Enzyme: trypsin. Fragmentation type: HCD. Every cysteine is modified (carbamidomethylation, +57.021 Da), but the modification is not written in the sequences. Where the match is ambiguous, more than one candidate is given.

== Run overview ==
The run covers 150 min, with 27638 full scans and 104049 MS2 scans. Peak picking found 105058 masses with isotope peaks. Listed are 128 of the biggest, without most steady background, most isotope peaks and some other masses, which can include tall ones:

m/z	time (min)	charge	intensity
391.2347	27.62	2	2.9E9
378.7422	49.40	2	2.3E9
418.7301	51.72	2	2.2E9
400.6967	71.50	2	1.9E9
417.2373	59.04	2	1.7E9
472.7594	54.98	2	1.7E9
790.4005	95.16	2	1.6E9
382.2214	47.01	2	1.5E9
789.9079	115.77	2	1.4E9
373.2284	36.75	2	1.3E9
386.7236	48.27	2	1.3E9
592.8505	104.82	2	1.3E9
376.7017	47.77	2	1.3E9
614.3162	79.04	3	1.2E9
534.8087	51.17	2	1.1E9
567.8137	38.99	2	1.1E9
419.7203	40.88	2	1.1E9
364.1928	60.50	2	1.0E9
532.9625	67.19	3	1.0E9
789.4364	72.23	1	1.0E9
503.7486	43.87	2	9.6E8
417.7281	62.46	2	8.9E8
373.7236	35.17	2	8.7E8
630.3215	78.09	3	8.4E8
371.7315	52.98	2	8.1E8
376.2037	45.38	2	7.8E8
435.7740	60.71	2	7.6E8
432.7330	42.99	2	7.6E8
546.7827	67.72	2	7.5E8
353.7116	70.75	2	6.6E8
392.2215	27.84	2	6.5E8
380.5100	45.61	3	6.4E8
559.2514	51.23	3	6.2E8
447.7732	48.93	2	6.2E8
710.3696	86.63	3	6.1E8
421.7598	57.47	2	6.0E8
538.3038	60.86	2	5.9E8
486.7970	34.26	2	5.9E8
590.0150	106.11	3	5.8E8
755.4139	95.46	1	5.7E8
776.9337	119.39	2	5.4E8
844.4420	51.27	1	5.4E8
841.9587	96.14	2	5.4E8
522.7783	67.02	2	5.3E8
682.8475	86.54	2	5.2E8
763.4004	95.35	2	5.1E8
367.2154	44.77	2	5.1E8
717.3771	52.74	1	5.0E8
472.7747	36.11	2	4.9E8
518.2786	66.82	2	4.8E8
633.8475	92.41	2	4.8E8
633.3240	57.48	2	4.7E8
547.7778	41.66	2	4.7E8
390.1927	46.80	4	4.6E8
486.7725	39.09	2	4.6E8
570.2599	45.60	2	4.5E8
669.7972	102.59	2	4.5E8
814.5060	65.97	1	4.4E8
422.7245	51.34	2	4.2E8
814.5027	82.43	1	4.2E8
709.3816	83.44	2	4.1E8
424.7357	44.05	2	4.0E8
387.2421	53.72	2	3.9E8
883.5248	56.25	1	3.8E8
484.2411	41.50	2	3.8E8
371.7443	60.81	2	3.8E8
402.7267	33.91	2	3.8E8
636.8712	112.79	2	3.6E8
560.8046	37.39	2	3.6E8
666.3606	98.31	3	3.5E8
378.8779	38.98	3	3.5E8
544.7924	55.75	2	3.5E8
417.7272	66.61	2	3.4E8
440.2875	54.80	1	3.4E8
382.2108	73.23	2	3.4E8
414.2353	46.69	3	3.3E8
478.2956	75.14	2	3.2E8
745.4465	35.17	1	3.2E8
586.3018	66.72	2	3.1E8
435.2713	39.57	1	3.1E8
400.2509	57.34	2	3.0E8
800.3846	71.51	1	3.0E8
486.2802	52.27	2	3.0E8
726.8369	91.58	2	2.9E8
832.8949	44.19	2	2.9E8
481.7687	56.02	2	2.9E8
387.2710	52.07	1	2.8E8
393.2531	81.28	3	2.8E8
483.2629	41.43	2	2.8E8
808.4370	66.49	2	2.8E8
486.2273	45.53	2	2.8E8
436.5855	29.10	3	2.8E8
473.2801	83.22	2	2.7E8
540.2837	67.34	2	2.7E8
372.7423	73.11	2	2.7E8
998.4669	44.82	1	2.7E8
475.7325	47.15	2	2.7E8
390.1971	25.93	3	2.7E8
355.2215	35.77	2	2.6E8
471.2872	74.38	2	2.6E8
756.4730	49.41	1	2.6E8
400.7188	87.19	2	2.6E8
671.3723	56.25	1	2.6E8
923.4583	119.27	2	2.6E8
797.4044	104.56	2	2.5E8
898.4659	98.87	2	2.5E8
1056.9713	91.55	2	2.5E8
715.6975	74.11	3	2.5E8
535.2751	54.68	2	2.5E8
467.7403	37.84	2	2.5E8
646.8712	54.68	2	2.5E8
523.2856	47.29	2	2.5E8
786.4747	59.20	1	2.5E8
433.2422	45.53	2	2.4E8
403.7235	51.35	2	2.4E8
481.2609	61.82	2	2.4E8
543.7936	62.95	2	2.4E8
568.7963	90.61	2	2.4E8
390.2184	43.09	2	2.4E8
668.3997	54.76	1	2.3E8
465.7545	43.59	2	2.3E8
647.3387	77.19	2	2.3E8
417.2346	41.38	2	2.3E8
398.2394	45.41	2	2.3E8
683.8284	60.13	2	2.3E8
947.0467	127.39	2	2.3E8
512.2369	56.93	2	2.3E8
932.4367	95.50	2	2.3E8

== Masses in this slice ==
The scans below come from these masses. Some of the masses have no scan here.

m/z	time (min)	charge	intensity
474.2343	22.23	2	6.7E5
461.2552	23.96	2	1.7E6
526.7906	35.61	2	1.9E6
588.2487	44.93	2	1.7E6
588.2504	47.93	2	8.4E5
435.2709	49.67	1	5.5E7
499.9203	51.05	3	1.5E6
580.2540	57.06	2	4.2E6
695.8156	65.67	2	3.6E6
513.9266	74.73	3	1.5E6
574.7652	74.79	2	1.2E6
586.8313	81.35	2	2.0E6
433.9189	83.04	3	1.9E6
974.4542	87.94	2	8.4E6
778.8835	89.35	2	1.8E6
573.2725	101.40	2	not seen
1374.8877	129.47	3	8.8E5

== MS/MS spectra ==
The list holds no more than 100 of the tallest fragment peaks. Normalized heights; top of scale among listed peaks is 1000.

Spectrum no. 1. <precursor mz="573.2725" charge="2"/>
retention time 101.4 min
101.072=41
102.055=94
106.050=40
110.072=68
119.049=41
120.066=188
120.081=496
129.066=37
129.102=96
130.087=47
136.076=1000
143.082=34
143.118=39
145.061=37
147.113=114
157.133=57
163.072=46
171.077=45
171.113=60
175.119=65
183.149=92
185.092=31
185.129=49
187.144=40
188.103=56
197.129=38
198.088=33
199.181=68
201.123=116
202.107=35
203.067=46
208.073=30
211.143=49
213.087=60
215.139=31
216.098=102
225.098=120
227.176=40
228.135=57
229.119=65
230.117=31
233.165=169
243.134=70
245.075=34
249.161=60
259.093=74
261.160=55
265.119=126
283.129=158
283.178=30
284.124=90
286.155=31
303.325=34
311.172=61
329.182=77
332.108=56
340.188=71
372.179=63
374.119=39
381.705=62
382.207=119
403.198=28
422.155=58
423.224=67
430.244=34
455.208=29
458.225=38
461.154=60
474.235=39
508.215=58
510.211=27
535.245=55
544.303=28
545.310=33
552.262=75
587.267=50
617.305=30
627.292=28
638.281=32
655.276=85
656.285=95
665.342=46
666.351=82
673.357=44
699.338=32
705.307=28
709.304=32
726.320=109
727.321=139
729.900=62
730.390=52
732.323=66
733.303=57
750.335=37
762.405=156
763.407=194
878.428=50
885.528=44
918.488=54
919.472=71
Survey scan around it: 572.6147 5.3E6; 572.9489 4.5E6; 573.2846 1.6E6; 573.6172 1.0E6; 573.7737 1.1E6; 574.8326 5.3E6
Assignments:
m/z 102.055: y1-18
m/z 120.066: y1
m/z 136.076: Y immonium
m/z 188.103: a2
m/z 198.088: b2-18
m/z 216.098: b2
m/z 265.119: y2-18
m/z 283.129: y2
m/z 311.172: b3-18
m/z 329.182: b3
m/z 372.179: internal LEE
m/z 422.155: internal EEY
m/z 458.225: b4
m/z 587.267: b5
m/z 732.323: b6-18
m/z 733.303: b6-17
m/z 750.335: b6
Match: NTLEEYIYT
Match confidence: confident

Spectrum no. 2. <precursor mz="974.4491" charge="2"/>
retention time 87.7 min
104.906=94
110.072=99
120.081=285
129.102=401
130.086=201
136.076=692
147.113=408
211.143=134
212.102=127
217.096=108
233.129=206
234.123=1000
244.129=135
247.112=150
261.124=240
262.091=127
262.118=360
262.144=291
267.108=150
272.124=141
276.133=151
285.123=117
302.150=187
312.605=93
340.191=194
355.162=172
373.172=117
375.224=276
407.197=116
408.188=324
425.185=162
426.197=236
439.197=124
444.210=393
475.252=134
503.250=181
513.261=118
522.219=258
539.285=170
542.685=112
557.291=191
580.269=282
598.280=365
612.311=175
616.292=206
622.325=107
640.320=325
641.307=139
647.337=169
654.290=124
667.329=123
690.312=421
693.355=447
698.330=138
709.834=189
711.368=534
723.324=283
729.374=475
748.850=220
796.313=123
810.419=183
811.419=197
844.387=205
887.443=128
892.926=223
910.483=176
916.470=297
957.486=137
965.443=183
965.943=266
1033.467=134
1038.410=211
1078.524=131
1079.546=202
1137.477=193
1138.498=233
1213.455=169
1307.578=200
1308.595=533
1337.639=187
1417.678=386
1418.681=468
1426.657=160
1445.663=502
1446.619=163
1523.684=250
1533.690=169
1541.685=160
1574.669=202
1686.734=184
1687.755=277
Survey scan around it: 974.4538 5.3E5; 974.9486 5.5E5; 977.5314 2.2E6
Assignments:
m/z 110.072: H immonium
m/z 120.081: F immonium
m/z 129.102: y1-18
m/z 130.086: y1-17
m/z 136.076: Y immonium
m/z 147.113: y1
m/z 234.123: a2
m/z 244.129: y2-18
m/z 262.118: b2
m/z 262.144: y2
m/z 375.224: y3
m/z 425.185: b3
m/z 965.443: p-18^2
m/z 965.943: p-17^2
m/z 1079.546: y8
m/z 1337.639: y10
m/z 1523.684: y12
m/z 1686.734: b13
Match: NFYDAEEYHQLYLDK
Match confidence: fairly confident

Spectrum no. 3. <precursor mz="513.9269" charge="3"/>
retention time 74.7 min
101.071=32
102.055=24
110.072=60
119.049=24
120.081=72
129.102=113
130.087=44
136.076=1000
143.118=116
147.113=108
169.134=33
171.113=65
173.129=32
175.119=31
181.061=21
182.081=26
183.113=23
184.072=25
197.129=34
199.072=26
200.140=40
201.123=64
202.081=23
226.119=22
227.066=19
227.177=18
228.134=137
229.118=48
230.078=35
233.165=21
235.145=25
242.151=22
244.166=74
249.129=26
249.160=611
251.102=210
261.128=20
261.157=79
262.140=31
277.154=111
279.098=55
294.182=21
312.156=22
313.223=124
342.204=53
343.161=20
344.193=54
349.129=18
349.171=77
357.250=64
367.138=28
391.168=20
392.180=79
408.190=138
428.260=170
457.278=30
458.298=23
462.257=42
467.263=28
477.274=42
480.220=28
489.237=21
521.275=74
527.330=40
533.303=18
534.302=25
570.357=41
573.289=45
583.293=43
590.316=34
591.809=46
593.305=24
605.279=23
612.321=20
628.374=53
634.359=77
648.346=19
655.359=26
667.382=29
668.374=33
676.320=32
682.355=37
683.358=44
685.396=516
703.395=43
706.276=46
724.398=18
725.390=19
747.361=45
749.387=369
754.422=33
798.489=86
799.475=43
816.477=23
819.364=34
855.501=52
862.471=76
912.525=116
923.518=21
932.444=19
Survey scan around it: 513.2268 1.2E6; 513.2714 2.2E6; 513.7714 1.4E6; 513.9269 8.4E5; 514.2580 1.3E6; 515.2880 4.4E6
Assignments:
m/z 101.071: Q immonium
m/z 102.055: a1
m/z 110.072: H immonium
m/z 129.102: y1-18
m/z 130.087: y1-17
m/z 147.113: y1
m/z 227.066: b2-18
m/z 262.140: y2
m/z 349.171: y3
m/z 462.257: y4
m/z 477.274: y8^2
m/z 534.302: y9^2
m/z 573.289: y5-17
m/z 583.293: y10-17^2
m/z 590.316: y5
m/z 591.809: y10^2
m/z 648.346: y11^2
m/z 685.396: y6-18
m/z 703.395: y6
m/z 706.276: b6-18
m/z 816.477: y7
m/z 819.364: b7-18
m/z 932.444: b8-18
Match: EDLDNHLIQISDK
Match confidence: confident

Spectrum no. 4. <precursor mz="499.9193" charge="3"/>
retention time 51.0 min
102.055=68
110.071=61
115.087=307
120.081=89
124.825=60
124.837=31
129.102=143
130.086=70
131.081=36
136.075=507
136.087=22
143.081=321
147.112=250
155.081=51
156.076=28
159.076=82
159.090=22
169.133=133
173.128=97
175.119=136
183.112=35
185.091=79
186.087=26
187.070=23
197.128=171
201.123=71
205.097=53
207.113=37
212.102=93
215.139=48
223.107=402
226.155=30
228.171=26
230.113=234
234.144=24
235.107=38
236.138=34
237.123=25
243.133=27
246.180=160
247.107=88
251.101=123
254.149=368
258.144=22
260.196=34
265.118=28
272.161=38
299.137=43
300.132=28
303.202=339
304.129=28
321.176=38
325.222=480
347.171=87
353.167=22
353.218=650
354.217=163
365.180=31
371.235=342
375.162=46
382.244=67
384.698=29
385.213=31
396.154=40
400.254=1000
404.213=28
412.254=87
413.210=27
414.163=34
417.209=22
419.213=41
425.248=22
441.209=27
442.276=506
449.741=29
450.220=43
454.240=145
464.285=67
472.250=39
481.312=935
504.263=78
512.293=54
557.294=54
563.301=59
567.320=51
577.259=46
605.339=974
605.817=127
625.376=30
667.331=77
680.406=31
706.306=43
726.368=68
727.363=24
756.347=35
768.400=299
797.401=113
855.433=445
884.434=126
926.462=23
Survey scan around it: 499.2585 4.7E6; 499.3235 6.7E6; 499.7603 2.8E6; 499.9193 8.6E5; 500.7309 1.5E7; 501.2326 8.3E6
Assignments:
m/z 102.055: E immonium
m/z 110.071: H immonium
m/z 131.081: a2
m/z 136.075: Y immonium
m/z 159.076: b2
m/z 175.119: y1
m/z 404.213: y10^3
m/z 512.293: y4
m/z 557.294: y9^2
m/z 605.817: y10^2
m/z 625.376: y5
Match: TGEPPNNYITHVR
Match confidence: fairly confident
Looks chimeric with: LSAYLESSK, charge 2, m/z 499.26; its peaks: y1 147.112, b2 201.123, y2 234.144, b3 272.161, y3 321.176, y4 450.220, y5 563.301, y6 726.368, y7 797.401, y8 884.434

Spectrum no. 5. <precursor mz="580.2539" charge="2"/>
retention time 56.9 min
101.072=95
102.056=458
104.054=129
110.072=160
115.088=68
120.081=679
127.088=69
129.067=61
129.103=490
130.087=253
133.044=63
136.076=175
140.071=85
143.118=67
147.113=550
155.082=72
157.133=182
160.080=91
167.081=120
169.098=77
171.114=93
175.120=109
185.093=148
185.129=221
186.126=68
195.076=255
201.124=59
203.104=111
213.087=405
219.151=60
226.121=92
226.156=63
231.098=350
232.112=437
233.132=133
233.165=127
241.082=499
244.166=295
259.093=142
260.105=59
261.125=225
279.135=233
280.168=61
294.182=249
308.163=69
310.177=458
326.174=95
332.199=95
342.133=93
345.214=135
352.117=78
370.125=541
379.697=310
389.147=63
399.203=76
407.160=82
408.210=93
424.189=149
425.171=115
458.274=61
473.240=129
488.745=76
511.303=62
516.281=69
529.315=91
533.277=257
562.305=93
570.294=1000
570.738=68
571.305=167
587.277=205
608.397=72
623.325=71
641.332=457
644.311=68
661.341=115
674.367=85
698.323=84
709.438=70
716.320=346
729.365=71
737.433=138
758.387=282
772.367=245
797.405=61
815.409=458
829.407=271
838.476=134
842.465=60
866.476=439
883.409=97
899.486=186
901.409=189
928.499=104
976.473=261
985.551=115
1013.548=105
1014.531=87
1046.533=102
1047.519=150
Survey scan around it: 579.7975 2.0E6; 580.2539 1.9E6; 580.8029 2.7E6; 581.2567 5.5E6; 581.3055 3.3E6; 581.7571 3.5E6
Assignments:
m/z 102.056: a1
m/z 104.054: M immonium
m/z 129.103: y1-18
m/z 130.087: y1-17
m/z 136.076: Y immonium
m/z 147.113: y1
m/z 231.098: a2
m/z 241.082: b2-18
m/z 259.093: b2
m/z 310.177: y2
m/z 370.125: b3-18
m/z 424.189: internal PYY
m/z 473.240: y3
m/z 570.294: y4
m/z 641.332: y5
m/z 772.367: y6
m/z 883.409: y7-18
m/z 901.409: y7
Match: EEEMAPYYK
Match confidence: confident

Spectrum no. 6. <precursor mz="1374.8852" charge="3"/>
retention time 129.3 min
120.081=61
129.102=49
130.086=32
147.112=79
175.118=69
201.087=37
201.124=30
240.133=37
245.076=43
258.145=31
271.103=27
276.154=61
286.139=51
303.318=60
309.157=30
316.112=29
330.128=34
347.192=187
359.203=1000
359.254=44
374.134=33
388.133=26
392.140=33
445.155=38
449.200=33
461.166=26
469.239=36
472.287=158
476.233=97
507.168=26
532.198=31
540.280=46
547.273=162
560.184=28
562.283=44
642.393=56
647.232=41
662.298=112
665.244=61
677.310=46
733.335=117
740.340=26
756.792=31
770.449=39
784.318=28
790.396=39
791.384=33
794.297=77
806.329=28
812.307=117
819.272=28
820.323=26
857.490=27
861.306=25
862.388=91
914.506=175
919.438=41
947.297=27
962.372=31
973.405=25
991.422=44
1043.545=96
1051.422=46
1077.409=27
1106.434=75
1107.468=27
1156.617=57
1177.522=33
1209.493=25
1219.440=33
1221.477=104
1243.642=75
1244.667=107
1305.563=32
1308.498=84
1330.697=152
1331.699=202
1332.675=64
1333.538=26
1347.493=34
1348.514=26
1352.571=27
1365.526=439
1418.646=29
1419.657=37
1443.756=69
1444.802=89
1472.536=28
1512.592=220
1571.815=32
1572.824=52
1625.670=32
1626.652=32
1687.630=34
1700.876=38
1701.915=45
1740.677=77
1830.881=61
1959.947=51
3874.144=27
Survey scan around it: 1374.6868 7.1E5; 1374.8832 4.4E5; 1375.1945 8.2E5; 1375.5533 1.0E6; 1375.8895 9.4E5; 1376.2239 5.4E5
Assignments:
m/z 120.081: F immonium
m/z 129.102: y1-18
m/z 130.086: y1-17
m/z 147.112: y1
m/z 240.133: internal PAA
m/z 258.145: y2-18
m/z 276.154: y2
m/z 316.112: b3
m/z 330.128: internal AEE
m/z 347.192: y3
m/z 388.133: internal EEE
m/z 445.155: internal DDDV
m/z 469.239: internal PAASAA
m/z 476.233: y4
m/z 507.168: internal DEFD
m/z 547.273: y5
m/z 647.232: b6-18
m/z 662.298: y6
m/z 665.244: b6
m/z 733.335: y7
m/z 756.792: y14^2
m/z 794.297: b7-18
m/z 812.307: b7
m/z 862.388: y8
m/z 962.372: b9-18
m/z 973.405: y9-18
m/z 991.422: y9
m/z 1051.422: b10
m/z 1106.434: y10
m/z 1209.493: b12
m/z 1221.477: y11
m/z 1308.498: y12
m/z 1347.493: y13-18
m/z 1348.514: y13-17
m/z 1365.526: y13
m/z 1512.592: y14
m/z 1625.670: y15
m/z 1740.677: y16
Match: ADEFDSFPAASAAAAEEEEDDDVDLFGSDDEEADAEAEK
Match confidence: confident
Looks chimeric with: GVEYLDLEEEQLSSLEGSQGLIPSR, charge 2, m/z 1374.69; its peaks: y1 175.118, b3 286.139, y3 359.203, b4 449.200, y4 472.287, b5 562.283, y6 642.393, b6 677.310, y7 770.449, b7 790.396, y9 914.506, b8 919.438, y10 1043.545, b10 1177.522, y13 1330.697, y16 1700.876

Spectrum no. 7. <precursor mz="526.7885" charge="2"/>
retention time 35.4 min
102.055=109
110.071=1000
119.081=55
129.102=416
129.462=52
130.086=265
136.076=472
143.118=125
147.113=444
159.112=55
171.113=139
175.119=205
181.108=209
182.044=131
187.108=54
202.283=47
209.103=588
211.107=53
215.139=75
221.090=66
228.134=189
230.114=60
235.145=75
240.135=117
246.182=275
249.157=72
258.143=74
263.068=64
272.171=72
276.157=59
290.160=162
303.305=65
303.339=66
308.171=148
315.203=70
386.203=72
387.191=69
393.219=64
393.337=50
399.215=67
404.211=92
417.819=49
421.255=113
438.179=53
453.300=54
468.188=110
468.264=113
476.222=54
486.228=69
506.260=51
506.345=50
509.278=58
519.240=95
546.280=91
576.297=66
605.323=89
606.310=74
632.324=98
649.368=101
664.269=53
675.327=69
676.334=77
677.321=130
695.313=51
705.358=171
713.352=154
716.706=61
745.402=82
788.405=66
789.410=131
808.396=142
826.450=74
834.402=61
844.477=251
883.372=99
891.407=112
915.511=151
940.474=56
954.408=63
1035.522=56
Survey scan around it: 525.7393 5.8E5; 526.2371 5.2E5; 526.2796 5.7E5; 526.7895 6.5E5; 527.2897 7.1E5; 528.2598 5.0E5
Assignments:
m/z 102.055: E immonium
m/z 110.071: H immonium
m/z 129.102: y1-18
m/z 130.086: y1-17
m/z 143.118: a2
m/z 147.113: y1
m/z 171.113: b2
m/z 258.143: y2-18
m/z 276.157: y2
m/z 290.160: b3-18
m/z 308.171: b3
m/z 387.191: y3-18
m/z 421.255: b4
m/z 632.324: y5
m/z 745.402: y6
Match: AVHINLEEK
Match confidence: confident

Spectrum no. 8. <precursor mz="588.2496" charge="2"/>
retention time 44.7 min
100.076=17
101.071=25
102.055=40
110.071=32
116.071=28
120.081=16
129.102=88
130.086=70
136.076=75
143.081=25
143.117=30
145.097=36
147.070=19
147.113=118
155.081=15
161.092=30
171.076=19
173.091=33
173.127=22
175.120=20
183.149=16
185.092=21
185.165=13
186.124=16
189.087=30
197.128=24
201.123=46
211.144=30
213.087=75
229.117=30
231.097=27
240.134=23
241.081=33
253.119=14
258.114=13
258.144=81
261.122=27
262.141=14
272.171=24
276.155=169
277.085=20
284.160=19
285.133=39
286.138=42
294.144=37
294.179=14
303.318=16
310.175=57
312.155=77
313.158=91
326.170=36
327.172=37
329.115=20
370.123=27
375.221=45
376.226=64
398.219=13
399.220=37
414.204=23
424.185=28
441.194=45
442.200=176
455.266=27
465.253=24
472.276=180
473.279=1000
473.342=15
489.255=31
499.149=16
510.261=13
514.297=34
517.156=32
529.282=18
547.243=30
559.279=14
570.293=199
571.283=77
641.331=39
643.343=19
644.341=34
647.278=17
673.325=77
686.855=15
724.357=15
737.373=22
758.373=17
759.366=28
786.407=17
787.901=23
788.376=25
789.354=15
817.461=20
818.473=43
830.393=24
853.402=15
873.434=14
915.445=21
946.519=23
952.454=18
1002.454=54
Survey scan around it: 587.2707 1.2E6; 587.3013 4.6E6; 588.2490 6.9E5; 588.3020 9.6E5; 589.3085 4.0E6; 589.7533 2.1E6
Compared with scan 5, the neutral mass is about 15.99 Da heavier. Recurring here: that scan's y1, y2, y4 and y5. Moved by the same mass: scan 5's y6 to 788.376.
Assignments:
m/z 102.055: a1
m/z 129.102: y1-18
m/z 130.086: y1-17
m/z 136.076: Y immonium
m/z 147.113: y1
m/z 231.097: a2
m/z 241.081: b2-18
m/z 310.175: y2
m/z 370.123: b3-18
m/z 517.156: b4-18
m/z 570.293: y4
m/z 641.331: y5
m/z 788.376: y6
Match: EEEM[Oxidation]APYYK
Match confidence: confident

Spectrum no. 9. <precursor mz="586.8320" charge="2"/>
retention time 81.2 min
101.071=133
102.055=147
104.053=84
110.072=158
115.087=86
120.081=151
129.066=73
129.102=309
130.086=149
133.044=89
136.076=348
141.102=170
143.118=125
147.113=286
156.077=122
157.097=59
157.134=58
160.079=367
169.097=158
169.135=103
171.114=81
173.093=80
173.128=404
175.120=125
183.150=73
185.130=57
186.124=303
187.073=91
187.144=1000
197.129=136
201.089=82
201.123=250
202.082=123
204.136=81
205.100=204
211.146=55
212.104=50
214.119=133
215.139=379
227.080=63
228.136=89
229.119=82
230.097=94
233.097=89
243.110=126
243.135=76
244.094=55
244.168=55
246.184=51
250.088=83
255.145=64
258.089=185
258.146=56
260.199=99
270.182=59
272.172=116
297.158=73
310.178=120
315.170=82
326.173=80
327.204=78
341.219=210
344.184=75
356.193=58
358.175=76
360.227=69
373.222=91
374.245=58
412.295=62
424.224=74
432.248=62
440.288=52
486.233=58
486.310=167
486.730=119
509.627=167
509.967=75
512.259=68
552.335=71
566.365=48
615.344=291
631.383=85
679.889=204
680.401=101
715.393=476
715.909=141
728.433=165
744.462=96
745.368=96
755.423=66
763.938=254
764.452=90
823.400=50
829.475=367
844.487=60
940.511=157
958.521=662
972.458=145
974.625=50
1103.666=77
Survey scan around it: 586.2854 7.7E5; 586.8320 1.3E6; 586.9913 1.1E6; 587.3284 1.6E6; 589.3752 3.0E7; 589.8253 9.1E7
Assignments:
m/z 102.055: E immonium
m/z 175.120: y1
m/z 187.144: a2
m/z 197.129: b2-18
m/z 215.139: b2
m/z 255.145: y2-17
m/z 272.172: y2
m/z 326.173: b3-18
m/z 344.184: b3
m/z 356.193: y3-17
m/z 373.222: y3
m/z 486.310: y4
m/z 615.344: y5
m/z 728.433: y6
m/z 829.475: y7
m/z 940.511: y8-18
m/z 958.521: y8
Match: TLETLELTPR
Match confidence: confident

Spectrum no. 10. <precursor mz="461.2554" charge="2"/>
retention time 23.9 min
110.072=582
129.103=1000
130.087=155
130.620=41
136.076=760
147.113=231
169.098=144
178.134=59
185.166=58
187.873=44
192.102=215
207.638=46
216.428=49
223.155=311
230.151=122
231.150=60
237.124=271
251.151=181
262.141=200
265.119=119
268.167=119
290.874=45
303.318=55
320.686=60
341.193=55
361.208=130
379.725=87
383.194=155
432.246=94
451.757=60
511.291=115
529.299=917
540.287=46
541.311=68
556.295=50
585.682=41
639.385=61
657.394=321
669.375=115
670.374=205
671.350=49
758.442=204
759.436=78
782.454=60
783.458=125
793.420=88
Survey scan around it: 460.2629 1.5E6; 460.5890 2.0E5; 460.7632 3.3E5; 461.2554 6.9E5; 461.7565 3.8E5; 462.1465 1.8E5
Assignments:
m/z 129.103: y1-18
m/z 130.087: y1-17
m/z 136.076: Y immonium
m/z 147.113: y1
m/z 169.098: internal PA
m/z 230.151: internal TK
m/z 237.124: a2
m/z 262.141: y2
m/z 265.119: b2
m/z 268.167: internal PAV
m/z 320.686: y6-17^2
m/z 361.208: y3
m/z 379.725: y7^2
m/z 383.194: internal PAVD
m/z 432.246: y4
m/z 511.291: y5-18
m/z 529.299: y5
m/z 639.385: y6-18
m/z 657.394: y6
m/z 758.442: y7
Match: YTKPAVDK
Match confidence: confident

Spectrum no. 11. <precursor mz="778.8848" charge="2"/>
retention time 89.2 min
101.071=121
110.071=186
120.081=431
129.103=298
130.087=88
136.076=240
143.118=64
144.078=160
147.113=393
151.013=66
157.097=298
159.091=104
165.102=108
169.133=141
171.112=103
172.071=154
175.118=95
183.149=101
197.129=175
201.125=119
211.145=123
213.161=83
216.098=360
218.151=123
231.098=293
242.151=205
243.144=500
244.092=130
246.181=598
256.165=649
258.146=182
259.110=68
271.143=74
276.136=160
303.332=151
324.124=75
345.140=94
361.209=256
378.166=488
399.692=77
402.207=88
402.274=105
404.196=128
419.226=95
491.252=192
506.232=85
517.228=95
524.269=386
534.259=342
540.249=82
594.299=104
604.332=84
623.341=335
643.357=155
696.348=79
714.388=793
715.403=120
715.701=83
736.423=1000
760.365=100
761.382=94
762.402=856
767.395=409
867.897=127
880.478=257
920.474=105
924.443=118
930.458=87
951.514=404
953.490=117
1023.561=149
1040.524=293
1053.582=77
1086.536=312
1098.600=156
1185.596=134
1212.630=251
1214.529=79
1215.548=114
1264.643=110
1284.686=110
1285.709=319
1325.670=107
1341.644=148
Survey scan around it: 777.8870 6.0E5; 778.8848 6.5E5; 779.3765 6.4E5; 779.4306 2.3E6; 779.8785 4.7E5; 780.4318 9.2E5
Assignments:
m/z 120.081: F immonium
m/z 129.103: y1-18
m/z 130.087: y1-17
m/z 136.076: Y immonium
m/z 147.113: y1
m/z 201.125: y2-17
m/z 216.098: b2
m/z 218.151: y2
m/z 256.165: internal ALA
m/z 345.140: b3
m/z 402.274: y4
m/z 604.332: y6
m/z 767.395: y7
m/z 880.478: y8
m/z 951.514: y9
m/z 1098.600: y10
m/z 1212.630: y11
Match: TNENFAIYSDALAK
Match confidence: confident

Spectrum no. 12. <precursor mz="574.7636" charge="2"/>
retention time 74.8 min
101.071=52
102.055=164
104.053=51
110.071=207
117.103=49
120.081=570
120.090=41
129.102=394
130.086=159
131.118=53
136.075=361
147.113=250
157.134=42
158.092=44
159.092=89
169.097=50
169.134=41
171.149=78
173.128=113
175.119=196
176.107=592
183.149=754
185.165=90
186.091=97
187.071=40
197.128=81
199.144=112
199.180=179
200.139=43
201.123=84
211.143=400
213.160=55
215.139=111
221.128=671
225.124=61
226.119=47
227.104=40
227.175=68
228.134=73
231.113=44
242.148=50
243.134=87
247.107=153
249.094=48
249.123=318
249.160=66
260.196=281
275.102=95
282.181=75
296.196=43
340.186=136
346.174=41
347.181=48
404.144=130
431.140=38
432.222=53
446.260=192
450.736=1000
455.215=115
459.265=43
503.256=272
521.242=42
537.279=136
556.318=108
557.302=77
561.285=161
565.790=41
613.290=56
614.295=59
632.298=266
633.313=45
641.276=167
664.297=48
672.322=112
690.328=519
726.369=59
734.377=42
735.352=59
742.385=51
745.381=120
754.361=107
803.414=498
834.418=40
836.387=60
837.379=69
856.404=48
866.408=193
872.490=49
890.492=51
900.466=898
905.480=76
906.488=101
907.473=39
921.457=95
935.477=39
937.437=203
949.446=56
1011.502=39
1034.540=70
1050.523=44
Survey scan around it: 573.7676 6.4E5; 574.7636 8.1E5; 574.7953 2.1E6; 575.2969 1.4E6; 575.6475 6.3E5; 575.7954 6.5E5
Assignments:
m/z 101.071: Q immonium
m/z 102.055: E immonium
m/z 136.075: Y immonium
m/z 158.092: y1-17
m/z 175.119: y1
m/z 247.107: a2
m/z 275.102: b2
m/z 404.144: b3
m/z 432.222: y3
m/z 503.256: y4
m/z 632.298: y5
m/z 745.381: y6
Match: [Gln->pyro-Glu]-QYELEAQER
Match confidence: fairly confident
Looks chimeric with: FTPLEDGELK, charge 2, m/z 574.80; its peaks: y1 147.113, b2 249.123, y2 260.196, b3 346.174, y4 446.260, y5 561.285, y6 690.328, y7 803.414, y8 900.466

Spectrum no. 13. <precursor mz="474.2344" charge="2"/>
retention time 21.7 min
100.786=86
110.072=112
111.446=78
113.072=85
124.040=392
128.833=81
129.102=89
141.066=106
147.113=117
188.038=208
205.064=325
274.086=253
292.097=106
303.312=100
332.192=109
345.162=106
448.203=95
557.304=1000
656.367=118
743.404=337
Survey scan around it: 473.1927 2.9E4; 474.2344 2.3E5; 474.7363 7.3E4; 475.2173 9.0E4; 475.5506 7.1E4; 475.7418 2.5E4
Assignments:
m/z 129.102: y1-18
m/z 141.066: b2-64
m/z 147.113: y1
m/z 205.064: b2
m/z 274.086: b3-18
m/z 292.097: b3
m/z 332.192: y3
m/z 557.304: y5
m/z 656.367: y6
m/z 743.404: y7
Match: GM[Oxidation]SVPQGQK
Match confidence: confident

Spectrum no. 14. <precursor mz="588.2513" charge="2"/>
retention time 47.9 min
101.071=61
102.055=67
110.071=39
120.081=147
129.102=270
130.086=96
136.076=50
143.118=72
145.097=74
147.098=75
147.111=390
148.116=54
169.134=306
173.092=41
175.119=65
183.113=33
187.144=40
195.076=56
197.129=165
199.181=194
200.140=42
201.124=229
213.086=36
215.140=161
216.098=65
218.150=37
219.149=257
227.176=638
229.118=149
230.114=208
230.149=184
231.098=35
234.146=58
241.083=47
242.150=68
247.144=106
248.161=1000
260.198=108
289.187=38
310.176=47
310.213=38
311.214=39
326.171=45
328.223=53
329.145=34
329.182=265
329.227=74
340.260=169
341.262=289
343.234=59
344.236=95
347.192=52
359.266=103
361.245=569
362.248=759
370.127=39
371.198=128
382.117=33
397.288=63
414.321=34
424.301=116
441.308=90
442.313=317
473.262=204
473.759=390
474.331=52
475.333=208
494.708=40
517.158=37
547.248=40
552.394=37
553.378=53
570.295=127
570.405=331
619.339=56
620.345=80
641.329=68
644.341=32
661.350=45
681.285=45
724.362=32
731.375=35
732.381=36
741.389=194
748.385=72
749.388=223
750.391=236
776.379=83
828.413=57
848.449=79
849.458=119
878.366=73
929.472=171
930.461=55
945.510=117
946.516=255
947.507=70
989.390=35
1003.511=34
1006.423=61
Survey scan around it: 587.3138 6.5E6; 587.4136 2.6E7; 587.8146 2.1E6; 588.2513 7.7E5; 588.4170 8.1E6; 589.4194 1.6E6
Same precursor as scan 8, but 3 min later. Shared peaks include that scan's y1, y2, y4 and y5.
Assignments:
m/z 102.055: a1
m/z 129.102: y1-18
m/z 130.086: y1-17
m/z 136.076: Y immonium
m/z 147.111: y1
m/z 148.116: y1 13C
m/z 231.098: a2
m/z 241.083: b2-18
m/z 310.176: y2
m/z 370.127: b3-18
m/z 517.158: b4-18
m/z 570.295: y4
m/z 641.329: y5
m/z 724.362: y6-64
Match: EEEM[Oxidation]APYYK
Match confidence: fairly confident

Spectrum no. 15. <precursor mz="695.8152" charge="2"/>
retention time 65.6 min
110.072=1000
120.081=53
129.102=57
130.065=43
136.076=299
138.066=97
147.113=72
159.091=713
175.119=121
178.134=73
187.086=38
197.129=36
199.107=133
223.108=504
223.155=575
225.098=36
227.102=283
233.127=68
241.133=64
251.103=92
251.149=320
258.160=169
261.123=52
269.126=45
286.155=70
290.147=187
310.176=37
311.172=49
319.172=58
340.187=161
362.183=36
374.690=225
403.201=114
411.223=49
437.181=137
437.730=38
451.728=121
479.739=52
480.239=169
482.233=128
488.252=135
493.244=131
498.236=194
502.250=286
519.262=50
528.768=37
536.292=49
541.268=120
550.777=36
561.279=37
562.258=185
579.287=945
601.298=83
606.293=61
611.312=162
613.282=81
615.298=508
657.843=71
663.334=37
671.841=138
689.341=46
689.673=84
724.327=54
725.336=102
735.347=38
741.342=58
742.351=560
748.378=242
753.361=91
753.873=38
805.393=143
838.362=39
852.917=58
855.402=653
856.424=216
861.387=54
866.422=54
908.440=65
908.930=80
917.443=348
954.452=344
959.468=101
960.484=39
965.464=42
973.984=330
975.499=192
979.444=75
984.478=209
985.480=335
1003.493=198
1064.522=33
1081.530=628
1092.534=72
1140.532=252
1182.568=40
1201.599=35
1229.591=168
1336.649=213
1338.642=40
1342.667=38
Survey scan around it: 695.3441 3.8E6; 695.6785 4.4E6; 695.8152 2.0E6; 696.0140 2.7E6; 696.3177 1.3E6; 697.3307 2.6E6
Assignments:
m/z 129.102: y1-18
m/z 136.076: Y immonium
m/z 147.113: y1
m/z 159.091: W immonium
m/z 223.108: a2
m/z 251.103: b2
m/z 310.176: y2
m/z 411.223: y3
m/z 437.181: b3
m/z 562.258: y9-17^2
m/z 613.282: y5
m/z 741.342: y6
m/z 838.362: y7-17
m/z 954.452: y8
m/z 1140.532: y9
Match: SYWVNQDSTYK
Match confidence: fairly confident

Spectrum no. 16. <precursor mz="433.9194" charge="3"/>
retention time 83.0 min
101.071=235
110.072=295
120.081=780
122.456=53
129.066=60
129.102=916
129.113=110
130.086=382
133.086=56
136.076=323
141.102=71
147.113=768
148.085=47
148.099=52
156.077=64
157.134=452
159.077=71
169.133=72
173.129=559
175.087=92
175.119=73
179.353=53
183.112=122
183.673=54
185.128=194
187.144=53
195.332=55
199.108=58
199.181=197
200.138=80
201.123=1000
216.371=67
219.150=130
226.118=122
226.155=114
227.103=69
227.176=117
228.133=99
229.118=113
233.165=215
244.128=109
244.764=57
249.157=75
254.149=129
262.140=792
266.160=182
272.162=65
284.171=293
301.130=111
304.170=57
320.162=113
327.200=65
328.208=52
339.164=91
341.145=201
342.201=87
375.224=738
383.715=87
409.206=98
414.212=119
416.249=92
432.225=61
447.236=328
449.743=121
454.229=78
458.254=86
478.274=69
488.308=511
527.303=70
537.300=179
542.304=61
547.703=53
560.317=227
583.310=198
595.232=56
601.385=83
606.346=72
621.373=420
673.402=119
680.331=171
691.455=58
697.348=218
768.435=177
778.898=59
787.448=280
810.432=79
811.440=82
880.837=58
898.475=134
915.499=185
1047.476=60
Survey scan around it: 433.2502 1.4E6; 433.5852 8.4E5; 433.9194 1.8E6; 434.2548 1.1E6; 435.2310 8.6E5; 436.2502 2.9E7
Assignments:
m/z 101.071: Q immonium
m/z 110.072: H immonium
m/z 129.102: y1-18
m/z 130.086: y1-17
m/z 136.076: Y immonium
m/z 147.113: y1
m/z 157.134: a2
m/z 185.128: b2
m/z 254.149: b3-18
m/z 266.160: y2-18
m/z 272.162: b3
m/z 284.171: y2
m/z 414.212: internal LYH
m/z 447.236: y3
m/z 449.743: y7-17^2
m/z 458.254: y7^2
m/z 542.304: y4-18
m/z 560.317: y4
m/z 673.402: y5
m/z 787.448: y6
m/z 898.475: y7-17
m/z 915.499: y7
Match: LASLQNLLYHK
Match confidence: confident

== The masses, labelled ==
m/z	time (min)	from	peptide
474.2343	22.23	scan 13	GM[Oxidation]SVPQGQK
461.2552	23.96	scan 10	YTKPAVDK
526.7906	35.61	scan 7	AVHINLEEK
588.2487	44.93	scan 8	EEEM[Oxidation]APYYK
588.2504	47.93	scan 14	EEEM[Oxidation]APYYK
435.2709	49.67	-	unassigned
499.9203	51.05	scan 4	TGEPPNNYITHVR
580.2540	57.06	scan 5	EEEMAPYYK
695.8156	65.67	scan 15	SYWVNQDSTYK
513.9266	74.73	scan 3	EDLDNHLIQISDK
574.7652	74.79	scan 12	[Gln->pyro-Glu]-QYELEAQER
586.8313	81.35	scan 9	TLETLELTPR
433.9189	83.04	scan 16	LASLQNLLYHK
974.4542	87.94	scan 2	NFYDAEEYHQLYLDK
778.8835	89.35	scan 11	TNENFAIYSDALAK
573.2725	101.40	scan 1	NTLEEYIYT
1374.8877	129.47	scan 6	ADEFDSFPAASAAAAEEEEDDDVDLFGSDDEEADAEAEK